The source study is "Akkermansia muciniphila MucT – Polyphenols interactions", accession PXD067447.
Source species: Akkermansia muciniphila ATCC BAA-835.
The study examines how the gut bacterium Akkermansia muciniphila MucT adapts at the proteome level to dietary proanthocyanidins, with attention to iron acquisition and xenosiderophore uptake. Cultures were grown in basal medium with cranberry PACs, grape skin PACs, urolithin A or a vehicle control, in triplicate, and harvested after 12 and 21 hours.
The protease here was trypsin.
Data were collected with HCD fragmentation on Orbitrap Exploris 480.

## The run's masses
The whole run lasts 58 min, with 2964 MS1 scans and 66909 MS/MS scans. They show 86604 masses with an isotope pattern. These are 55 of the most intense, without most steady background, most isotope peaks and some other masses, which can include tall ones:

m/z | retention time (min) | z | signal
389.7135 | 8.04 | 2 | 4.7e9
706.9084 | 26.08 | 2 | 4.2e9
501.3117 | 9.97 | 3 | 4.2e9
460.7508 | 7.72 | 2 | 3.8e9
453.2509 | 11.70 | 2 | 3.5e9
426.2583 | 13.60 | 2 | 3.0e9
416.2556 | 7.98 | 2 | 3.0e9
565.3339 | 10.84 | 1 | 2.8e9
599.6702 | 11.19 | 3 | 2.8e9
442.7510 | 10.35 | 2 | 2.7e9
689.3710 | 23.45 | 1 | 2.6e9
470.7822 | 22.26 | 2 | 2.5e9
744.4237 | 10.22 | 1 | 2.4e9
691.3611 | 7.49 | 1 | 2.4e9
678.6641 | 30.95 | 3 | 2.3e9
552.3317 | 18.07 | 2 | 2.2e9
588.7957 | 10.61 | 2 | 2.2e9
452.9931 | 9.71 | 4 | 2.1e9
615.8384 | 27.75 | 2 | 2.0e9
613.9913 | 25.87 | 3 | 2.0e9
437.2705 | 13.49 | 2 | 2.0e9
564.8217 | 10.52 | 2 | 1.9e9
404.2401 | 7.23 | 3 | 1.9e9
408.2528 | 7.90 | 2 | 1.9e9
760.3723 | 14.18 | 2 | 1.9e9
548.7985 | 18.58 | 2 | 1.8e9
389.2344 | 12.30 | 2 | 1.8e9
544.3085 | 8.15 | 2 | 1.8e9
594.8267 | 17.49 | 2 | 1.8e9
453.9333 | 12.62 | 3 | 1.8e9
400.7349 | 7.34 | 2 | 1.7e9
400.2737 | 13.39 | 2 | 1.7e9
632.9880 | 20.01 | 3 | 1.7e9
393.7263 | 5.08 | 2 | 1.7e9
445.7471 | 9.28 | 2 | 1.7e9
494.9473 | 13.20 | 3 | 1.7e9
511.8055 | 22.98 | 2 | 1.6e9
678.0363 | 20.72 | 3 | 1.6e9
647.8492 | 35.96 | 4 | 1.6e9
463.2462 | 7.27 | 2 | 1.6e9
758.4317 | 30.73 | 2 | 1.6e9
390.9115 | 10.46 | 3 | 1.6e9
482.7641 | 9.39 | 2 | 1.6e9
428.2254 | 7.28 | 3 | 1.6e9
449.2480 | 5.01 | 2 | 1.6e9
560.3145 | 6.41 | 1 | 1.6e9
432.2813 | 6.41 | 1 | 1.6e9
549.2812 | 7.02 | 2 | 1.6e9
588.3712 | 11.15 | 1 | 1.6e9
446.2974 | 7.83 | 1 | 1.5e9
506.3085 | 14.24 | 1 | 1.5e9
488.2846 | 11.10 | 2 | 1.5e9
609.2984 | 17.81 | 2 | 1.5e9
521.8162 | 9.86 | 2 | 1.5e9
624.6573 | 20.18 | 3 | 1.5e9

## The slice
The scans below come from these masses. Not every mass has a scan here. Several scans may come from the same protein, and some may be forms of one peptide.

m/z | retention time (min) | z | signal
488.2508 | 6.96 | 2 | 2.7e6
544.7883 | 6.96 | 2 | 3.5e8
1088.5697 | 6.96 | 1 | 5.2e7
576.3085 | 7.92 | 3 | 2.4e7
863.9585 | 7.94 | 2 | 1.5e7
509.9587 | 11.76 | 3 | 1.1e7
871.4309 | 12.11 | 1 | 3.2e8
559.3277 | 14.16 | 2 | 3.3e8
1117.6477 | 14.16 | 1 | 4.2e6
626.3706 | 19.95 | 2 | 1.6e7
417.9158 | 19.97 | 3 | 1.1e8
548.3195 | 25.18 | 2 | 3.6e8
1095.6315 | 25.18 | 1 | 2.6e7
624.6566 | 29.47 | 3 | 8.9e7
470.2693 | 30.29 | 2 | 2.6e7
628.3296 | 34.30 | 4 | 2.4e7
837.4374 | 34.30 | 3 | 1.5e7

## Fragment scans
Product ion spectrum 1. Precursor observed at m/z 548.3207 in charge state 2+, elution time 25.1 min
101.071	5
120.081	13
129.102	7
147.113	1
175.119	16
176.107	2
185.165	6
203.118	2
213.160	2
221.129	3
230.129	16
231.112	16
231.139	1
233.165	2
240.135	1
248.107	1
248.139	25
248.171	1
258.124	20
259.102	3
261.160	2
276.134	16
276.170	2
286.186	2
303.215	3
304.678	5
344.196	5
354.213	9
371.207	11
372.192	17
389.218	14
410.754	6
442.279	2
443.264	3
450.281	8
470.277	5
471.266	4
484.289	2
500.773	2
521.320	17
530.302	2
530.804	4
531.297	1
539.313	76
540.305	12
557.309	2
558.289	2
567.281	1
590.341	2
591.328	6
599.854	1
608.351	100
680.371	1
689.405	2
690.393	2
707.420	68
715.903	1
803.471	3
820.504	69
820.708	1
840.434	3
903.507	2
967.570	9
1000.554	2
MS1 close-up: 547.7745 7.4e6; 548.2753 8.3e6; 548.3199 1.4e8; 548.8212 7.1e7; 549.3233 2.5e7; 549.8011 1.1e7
Annotated peaks:
  101.071 a1
  120.081 imm. F
  175.119 y1
  185.165 int(LV-CO)
  213.160 int(LV)
  248.139 a2
  258.124 b2-H2O
  261.160 y4²⁺
  276.134 b2
  276.170 int(FK)
  286.186 y2-NH3
  303.215 y2
  304.678 y5²⁺
  354.213 y6²⁺
  371.207 b3-H2O
  372.192 b3-NH3
  389.218 b3
  410.754 y7²⁺
  450.281 y3
  470.277 b4-H2O
  484.289 y8²⁺
  521.320 y4
  539.313 precursor-H2O²⁺
  557.309 b5-H2O
  558.289 b5-NH3
  590.341 y5-H2O
  591.328 y5-NH3
  608.351 y5
  689.405 y6-H2O
  690.393 y6-NH3
  707.420 y6
  803.471 y7-NH3
  820.504 y7
  903.507 b8-H2O
  967.570 y8
Suggested sequence: QFLVSAFKR
Certainty: confident
Source protein: Uncharacterized protein (Amuc_0126, B2ULS6)

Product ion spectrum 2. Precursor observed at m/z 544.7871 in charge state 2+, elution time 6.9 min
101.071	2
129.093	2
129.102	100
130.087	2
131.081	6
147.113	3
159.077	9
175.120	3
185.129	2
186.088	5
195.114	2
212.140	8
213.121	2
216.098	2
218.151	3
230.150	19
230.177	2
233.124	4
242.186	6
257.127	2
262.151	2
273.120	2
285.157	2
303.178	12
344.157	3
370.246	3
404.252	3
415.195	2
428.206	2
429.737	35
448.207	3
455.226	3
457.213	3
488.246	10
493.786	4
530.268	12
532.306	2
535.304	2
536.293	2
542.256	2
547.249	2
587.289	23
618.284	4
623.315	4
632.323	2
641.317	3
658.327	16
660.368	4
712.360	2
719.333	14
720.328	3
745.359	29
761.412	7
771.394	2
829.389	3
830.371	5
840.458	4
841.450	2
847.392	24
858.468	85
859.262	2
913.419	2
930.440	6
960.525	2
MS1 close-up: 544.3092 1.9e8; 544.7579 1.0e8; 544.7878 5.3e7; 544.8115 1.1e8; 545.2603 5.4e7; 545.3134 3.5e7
Annotated peaks:
  101.071 imm. Q
  175.120 y1
  242.186 b2
  303.178 y2
  370.246 b3
  415.195 y7-H2O²⁺
  488.246 y8²⁺
  547.249 y4
  618.284 y5
  719.333 y6
  829.389 y7-H2O
  830.371 y7-NH3
  847.392 y7
Suggested sequence: IKQTAEDQR
Certainty: confident
Source protein: Uncharacterized protein (Amuc_0126, B2ULS6)
Probably co-isolated: TKPTQQSVAK/2 at m/z 544.31, with y1 147.113, y2 218.151, b2 230.150, y4 404.252, y5 532.306, y6 660.368, y7 761.412, y8 858.468

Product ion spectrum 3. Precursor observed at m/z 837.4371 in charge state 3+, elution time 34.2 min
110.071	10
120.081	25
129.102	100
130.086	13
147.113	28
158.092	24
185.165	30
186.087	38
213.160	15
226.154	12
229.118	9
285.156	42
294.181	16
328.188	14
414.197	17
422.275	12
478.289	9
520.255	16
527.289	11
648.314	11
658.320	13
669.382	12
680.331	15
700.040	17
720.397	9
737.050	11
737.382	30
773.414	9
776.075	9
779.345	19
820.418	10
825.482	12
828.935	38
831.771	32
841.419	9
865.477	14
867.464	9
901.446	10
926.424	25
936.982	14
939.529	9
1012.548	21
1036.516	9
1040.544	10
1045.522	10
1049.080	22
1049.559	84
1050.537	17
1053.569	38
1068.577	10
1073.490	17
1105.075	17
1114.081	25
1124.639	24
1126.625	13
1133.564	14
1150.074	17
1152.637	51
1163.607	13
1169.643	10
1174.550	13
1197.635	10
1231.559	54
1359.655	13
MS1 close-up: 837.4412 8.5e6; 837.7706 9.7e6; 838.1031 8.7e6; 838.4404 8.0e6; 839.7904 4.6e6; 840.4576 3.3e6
Annotated peaks:
  120.081 imm. F
  129.102 y1-H2O
  130.086 y1-NH3
  147.113 y1
  158.092 a2
  186.087 b2
  285.156 b3
  294.181 y2
  414.197 b4
  422.275 y3
  737.382 y6
  865.477 y7
  1012.548 y8
  1040.544 y18-NH3²⁺
Suggested sequence: NAVEPKFQAAEEALFKAEDKFK
Certainty: fairly confident
Source protein: Uncharacterized protein (Amuc_0126, B2ULS6)

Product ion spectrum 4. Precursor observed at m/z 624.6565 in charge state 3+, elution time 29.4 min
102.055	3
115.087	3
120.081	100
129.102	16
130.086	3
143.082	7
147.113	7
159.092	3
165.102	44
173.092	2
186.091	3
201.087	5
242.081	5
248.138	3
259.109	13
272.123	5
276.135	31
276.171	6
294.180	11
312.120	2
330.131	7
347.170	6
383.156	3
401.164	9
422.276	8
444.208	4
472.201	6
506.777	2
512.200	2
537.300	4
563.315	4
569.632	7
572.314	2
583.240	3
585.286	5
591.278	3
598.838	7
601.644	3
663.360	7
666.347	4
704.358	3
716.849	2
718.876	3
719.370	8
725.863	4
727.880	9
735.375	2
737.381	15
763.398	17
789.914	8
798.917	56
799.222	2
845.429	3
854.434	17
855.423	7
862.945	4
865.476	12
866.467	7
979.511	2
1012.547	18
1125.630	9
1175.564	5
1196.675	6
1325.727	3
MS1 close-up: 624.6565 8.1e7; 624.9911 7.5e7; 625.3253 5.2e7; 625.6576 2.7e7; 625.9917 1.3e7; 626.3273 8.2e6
Compared with scan 3, this peptide measures about 638.34 Da lighter. Recurring here: that scan's y1, y2, y3, y6, y7 and y8.
Annotated peaks:
  102.055 imm. E
  115.087 int(AA-CO)
  120.081 imm. F
  129.102 y1-H2O
  130.086 y1-NH3
  143.082 int(AA)
  147.113 y1
  173.092 int(AE-CO)
  201.087 int(AE)
  248.138 a2
  259.109 b2-NH3
  272.123 int(AAE)
  276.135 b2
  276.171 y2-H2O
  294.180 y2
  312.120 int(AEE-H2O)
  330.131 int(AEE)
  347.170 b3
  401.164 int(AAEE)
  422.276 y3
  444.208 int(KAED)
  506.777 y8²⁺
  537.300 y4
  563.315 y9²⁺
  598.838 y10²⁺
  663.360 y11²⁺
  666.347 y5
  716.849 b13-H2O²⁺
  718.876 y12-H2O²⁺
  719.370 y6-H2O
  727.880 y12²⁺
  737.381 y6
  763.398 y13²⁺
  789.914 y14-H2O²⁺
  798.917 y14²⁺
  862.945 y15²⁺
  865.476 y7
  1012.547 y8
  1125.630 y9
  1196.675 y10
Suggested sequence: FQAAEEALFKAEDKFK
Certainty: confident
Source protein: Uncharacterized protein (Amuc_0126, B2ULS6)

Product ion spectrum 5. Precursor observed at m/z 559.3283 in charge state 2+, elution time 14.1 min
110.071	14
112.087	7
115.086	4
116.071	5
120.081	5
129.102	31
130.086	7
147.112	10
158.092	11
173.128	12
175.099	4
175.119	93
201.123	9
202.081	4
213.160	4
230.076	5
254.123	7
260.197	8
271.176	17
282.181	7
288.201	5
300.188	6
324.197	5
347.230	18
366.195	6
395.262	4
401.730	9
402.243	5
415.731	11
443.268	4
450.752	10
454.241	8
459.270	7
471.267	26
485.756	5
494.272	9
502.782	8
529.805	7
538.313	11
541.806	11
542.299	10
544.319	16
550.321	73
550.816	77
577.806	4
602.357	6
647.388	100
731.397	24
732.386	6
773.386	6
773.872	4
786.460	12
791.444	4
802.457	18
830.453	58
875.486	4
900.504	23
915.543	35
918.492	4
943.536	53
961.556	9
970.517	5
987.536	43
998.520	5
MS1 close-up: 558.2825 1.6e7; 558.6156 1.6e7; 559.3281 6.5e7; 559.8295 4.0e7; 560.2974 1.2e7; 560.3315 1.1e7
Annotated peaks:
  112.087 imm. R-NH3
  158.092 y1-NH3
  173.128 a2
  175.119 y1
  201.123 b2
  202.081 int(SN)
  213.160 int(VI)
  271.176 y2-NH3
  288.201 y2
  324.197 y5²⁺
  366.195 b6²⁺
  402.243 y6²⁺
  415.731 b7²⁺
  450.752 y7-NH3²⁺
  454.241 b4-NH3
  459.270 y7²⁺
  471.267 b4
  494.272 y8-NH3²⁺
  502.782 y8²⁺
  550.321 precursor-H2O²⁺
  550.816 precursor-NH3²⁺
  647.388 y5
  786.460 y6-NH3
  802.457 a7
  830.453 b7
  900.504 y7-NH3
  915.543 a8
  943.536 b8
  987.536 y8-NH3
Suggested sequence: LSNRPYVIR
Certainty: confident
Source protein: Uncharacterized protein (Amuc_0126, B2ULS6)

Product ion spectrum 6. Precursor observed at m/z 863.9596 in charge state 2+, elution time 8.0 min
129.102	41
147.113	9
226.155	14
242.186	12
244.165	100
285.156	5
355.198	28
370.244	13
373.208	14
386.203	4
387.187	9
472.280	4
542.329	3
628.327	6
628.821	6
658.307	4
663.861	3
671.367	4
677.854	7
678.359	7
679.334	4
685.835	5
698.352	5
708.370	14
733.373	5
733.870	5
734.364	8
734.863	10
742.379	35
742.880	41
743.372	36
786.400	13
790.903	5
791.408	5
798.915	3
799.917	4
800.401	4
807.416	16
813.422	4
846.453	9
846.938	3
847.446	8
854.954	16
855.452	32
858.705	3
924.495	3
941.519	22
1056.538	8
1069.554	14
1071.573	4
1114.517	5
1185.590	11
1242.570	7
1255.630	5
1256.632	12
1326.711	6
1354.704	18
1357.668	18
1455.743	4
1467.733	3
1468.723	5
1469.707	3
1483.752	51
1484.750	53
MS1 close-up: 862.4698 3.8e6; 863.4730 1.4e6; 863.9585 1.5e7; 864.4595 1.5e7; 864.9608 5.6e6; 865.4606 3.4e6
Compared with scan 2, the neutral mass is about 638.35 Da heavier. Shared peaks include scan 2's b2 and b3. Moved by the same mass, divided by the ion's charge: that scan's y2 to 941.519 (y8 here), y4 to 1185.590 (y10 here), y5 to 1256.632 (y11 here), y6 to 1357.668 (y12 here), y8²⁺ to 807.416 (y14²⁺ here).
Annotated peaks:
  129.102 y1-H2O
  147.113 y1
  226.155 y2-H2O
  242.186 b2
  244.165 y2
  285.156 int(NAV)
  355.198 y3-H2O
  370.244 b3
  373.208 y3
  472.280 y4
  542.329 b5
  628.327 b11²⁺
  628.821 y11²⁺
  671.367 b6
  677.854 b12²⁺
  678.359 b12²⁺ M+1
  679.334 y12²⁺
  733.373 b13-H2O²⁺
  733.870 b13-NH3²⁺
  734.364 y13-H2O²⁺
  734.863 y13-NH3²⁺
  742.379 b13²⁺
  742.880 b13²⁺ M+1
  743.372 y13²⁺
  786.400 b7
  790.903 b14²⁺
  791.408 b14²⁺ M+1
  798.915 y14-NH3²⁺
  807.416 y14²⁺
  854.954 precursor-H2O²⁺
  855.452 precursor-NH3²⁺
  924.495 y8-NH3
  941.519 y8
  1056.538 y9
  1185.590 y10
  1255.630 b11
  1256.632 y11
  1326.711 a12
  1354.704 b12
  1357.668 y12
  1467.733 y13-H2O
  1468.723 y13-NH3
  1483.752 b13
  1484.750 b13 M+1
Suggested sequence: IKQTAEDQRNAVEPK
Certainty: confident
Source protein: Uncharacterized protein (Amuc_0126, B2ULS6)

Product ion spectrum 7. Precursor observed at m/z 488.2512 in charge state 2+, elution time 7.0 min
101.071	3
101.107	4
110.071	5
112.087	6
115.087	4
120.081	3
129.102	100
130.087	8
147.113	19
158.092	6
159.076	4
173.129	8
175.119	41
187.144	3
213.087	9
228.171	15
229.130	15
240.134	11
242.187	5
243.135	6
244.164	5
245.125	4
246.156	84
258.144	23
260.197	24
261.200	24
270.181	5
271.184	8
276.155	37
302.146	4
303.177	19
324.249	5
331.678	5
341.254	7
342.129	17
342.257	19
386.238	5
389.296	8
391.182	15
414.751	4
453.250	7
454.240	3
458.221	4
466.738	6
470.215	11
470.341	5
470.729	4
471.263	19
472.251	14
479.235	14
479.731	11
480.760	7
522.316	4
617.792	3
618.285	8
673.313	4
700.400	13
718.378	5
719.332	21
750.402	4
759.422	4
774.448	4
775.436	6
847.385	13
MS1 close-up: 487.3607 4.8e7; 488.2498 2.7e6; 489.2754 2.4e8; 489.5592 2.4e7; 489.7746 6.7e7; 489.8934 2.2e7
Compared with scan 2, the neutral mass is about 113.07 Da lighter. The two peak together, so the shorter may have broken off the longer in the ion source. Shared peaks include that scan's y1, y2, y5, y6 and y7.
Annotated peaks:
  101.071 imm. Q
  101.107 a1
  112.087 imm. R-NH3
  158.092 y1-NH3
  175.119 y1
  240.134 b2-NH3
  303.177 y2
  479.731 precursor-NH3²⁺
  618.285 y5
  673.313 b6
  719.332 y6
  847.385 y7
Suggested sequence: KQTAEDQR
Certainty: fairly confident
Source protein: Uncharacterized protein (Amuc_0126, B2ULS6)

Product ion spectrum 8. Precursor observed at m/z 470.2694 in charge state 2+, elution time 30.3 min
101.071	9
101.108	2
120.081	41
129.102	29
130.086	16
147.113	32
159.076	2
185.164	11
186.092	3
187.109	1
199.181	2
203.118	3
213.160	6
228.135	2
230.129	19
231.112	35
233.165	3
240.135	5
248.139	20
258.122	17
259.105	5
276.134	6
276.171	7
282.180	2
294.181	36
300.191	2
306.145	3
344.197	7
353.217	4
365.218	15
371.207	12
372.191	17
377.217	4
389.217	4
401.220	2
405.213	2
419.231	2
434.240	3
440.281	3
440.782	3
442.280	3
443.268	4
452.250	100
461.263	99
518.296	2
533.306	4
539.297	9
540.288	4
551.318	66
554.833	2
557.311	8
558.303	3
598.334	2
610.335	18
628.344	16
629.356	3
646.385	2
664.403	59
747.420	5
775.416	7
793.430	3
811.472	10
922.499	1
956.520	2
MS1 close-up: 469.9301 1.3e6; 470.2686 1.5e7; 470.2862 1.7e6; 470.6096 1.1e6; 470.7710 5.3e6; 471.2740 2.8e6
Compared with scan 1, this peptide measures about 156.10 Da lighter. Shared peaks include that scan's b2 and b3. Shifted by that mass: scan 1's y2 to 147.113 (y1 here), y3 to 294.181 (y2 here), y4 to 365.218 (y3 here), y5 to 452.250 (y4 here), y6 to 551.318 (y5 here).
Annotated peaks:
  101.071 a1
  101.108 imm. K
  120.081 imm. F
  129.102 y1-H2O
  130.086 y1-NH3
  147.113 y1
  159.076 int(SA)
  185.164 int(LV-CO)
  187.109 int(VS)
  213.160 int(LV)
  248.139 a2
  258.122 b2-H2O
  259.105 b2-NH3
  276.134 b2
  276.171 y2-H2O
  282.180 int(LVS-H2O)
  294.181 y2
  300.191 int(LVS)
  306.145 int(SAF)
  365.218 y3
  371.207 b3-H2O
  372.191 b3-NH3
  389.217 b3
  405.213 int(VSAF)
  434.240 y4-H2O
  452.250 y4
  461.263 precursor-H2O²⁺
  533.306 y5-H2O
  551.318 y5
  557.311 b5-H2O
  628.344 b6-H2O
  664.403 y6
  775.416 b7-H2O
  793.430 b7
  811.472 y7
Suggested sequence: QFLVSAFK
Certainty: confident
Source protein: Uncharacterized protein (Amuc_0126, B2ULS6)

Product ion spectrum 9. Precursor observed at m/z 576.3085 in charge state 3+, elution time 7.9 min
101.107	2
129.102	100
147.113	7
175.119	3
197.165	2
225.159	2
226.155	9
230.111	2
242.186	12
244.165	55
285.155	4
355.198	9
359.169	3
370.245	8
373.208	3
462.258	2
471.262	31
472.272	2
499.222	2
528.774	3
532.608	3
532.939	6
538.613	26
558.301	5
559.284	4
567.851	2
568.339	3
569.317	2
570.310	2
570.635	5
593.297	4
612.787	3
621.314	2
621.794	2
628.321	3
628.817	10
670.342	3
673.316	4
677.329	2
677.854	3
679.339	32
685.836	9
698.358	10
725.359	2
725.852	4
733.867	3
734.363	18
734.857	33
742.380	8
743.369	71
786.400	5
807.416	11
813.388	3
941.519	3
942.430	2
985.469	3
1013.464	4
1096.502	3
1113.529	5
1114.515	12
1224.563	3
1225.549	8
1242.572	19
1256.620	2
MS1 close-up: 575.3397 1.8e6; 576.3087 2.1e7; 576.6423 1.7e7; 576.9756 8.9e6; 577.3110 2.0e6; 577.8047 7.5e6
The same neutral mass as scan 6, in a different charge state and at about the same time. Recurring here: that scan's y3, y4, y8, y11, y11²⁺, y12²⁺, y13²⁺ and y14²⁺.
Annotated peaks:
  101.107 imm. K
  129.102 y1-H2O
  147.113 y1
  225.159 b2-NH3
  226.155 y2-H2O
  230.111 int(QT)
  242.186 b2
  244.165 y2
  285.155 int(NAV)
  355.198 y3-H2O
  370.245 b3
  373.208 y3
  462.258 y8-H2O²⁺
  471.262 y8²⁺
  472.272 y4
  528.774 y9²⁺
  538.613 y14³⁺
  570.310 precursor-H2O³⁺
  570.635 precursor-NH3³⁺
  593.297 y10²⁺
  628.321 b11²⁺
  628.817 y11²⁺
  677.854 b12²⁺
  679.339 y12²⁺
  733.867 b13-NH3²⁺
  734.363 y13-H2O²⁺
  734.857 y13-NH3²⁺
  742.380 b13²⁺
  743.369 y13²⁺
  786.400 b7
  807.416 y14²⁺
  941.519 y8
  1256.620 y11
Suggested sequence: IKQTAEDQRNAVEPK
Certainty: confident
Source protein: Uncharacterized protein (Amuc_0126, B2ULS6)

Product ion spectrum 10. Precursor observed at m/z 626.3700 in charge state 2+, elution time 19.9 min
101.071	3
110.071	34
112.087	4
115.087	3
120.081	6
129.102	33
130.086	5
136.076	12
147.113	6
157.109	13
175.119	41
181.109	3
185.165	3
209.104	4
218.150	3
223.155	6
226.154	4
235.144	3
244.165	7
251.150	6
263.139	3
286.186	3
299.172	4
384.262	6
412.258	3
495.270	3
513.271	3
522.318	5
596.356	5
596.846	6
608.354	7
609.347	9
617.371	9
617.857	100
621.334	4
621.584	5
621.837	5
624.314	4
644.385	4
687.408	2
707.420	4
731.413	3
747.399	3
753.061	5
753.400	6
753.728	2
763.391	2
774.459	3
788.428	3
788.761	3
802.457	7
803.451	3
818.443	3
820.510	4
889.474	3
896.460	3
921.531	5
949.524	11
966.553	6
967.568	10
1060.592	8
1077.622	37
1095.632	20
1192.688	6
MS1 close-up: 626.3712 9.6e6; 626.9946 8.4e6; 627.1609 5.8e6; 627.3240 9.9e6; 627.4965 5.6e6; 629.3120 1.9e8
Compared with scan 1, this peptide measures about 156.10 Da heavier. Shared peaks include that scan's y1, y5, y6, y7 and y8.
Annotated peaks:
  101.071 imm. Q
  112.087 imm. R-NH3
  120.081 imm. F
  157.109 y1-H2O
  175.119 y1
  286.186 y2-NH3
  608.354 y5
  617.371 precursor-H2O²⁺
  617.857 precursor-NH3²⁺
  644.385 b5
  707.420 y6
  731.413 b6
  774.459 a7
  802.457 b7
  820.510 y7
  921.531 a8
  949.524 b8
  967.568 y8
  1060.592 b9-NH3
  1077.622 b9
  1095.632 y9
Suggested sequence: RQFLVSAFKR
Certainty: confident
Source protein: Uncharacterized protein (Amuc_0126, B2ULS6)

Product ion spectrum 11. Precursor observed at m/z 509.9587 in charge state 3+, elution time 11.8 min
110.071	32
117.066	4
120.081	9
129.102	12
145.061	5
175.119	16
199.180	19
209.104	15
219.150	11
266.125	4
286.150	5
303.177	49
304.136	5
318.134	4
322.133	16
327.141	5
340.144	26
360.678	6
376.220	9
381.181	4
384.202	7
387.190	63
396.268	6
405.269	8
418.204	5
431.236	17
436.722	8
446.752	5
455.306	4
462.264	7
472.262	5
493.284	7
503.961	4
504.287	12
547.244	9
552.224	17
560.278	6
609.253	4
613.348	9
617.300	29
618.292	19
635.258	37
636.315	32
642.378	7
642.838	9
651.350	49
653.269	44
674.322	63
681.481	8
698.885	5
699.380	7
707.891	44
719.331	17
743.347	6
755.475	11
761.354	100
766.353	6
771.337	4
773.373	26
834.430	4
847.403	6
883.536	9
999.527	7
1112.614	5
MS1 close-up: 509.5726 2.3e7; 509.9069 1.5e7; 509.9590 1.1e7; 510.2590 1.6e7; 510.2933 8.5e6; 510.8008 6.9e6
Compared with scan 2, this peptide measures about 439.29 Da heavier. The peaks in common include that scan's y1, y2, y4 and y6. Shifted by that mass, divided by the ion's charge: scan 2's b2 to 681.481 (b6 here), y8²⁺ to 707.891 (y12²⁺ here).
Annotated peaks:
  175.119 y1
  199.180 a2
  286.150 y2-NH3
  303.177 y2
  396.268 b7-H2O²⁺
  405.269 b7²⁺
  418.204 y3
  455.306 int(GRIK)
  472.262 y12³⁺
  504.287 precursor-NH3³⁺
  547.244 y4
  613.348 b11²⁺
  642.838 y11-NH3²⁺
  651.350 y11²⁺
  681.481 b6
  698.885 y12-H2O²⁺
  699.380 y12-NH3²⁺
  707.891 y12²⁺
  719.331 y6
Suggested sequence: LLGRIKQTAEDQR
Certainty: confident
Source protein: Uncharacterized protein (Amuc_0126, B2ULS6)

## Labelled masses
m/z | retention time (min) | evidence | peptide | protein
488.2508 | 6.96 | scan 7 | KQTAEDQR | Uncharacterized protein (B2ULS6)
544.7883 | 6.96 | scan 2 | IKQTAEDQR | Uncharacterized protein (B2ULS6)
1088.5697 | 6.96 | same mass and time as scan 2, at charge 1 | IKQTAEDQR | Uncharacterized protein (B2ULS6)
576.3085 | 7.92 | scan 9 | IKQTAEDQRNAVEPK | Uncharacterized protein (B2ULS6)
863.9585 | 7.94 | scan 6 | IKQTAEDQRNAVEPK | Uncharacterized protein (B2ULS6)
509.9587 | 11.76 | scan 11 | LLGRIKQTAEDQR | Uncharacterized protein (B2ULS6)
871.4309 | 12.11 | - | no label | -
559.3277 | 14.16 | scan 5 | LSNRPYVIR | Uncharacterized protein (B2ULS6)
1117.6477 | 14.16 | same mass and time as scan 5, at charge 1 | LSNRPYVIR | Uncharacterized protein (B2ULS6)
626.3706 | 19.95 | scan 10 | RQFLVSAFKR | Uncharacterized protein (B2ULS6)
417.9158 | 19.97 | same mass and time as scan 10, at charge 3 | RQFLVSAFKR | Uncharacterized protein (B2ULS6)
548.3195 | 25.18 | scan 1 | QFLVSAFKR | Uncharacterized protein (B2ULS6)
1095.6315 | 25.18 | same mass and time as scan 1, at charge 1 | QFLVSAFKR | Uncharacterized protein (B2ULS6)
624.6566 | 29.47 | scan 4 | FQAAEEALFKAEDKFK | Uncharacterized protein (B2ULS6)
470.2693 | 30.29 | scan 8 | QFLVSAFK | Uncharacterized protein (B2ULS6)
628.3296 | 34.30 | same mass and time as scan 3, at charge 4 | NAVEPKFQAAEEALFKAEDKFK | Uncharacterized protein (B2ULS6)
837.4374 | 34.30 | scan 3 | NAVEPKFQAAEEALFKAEDKFK | Uncharacterized protein (B2ULS6)

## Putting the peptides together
- Scans 1, 2, 3, 4, 5, 6, 7, 8, 9, 10 and 11: 10 peptides of Uncharacterized protein (Amuc_0126, B2ULS6). These scans cover residues 646-699 of its 769 residues.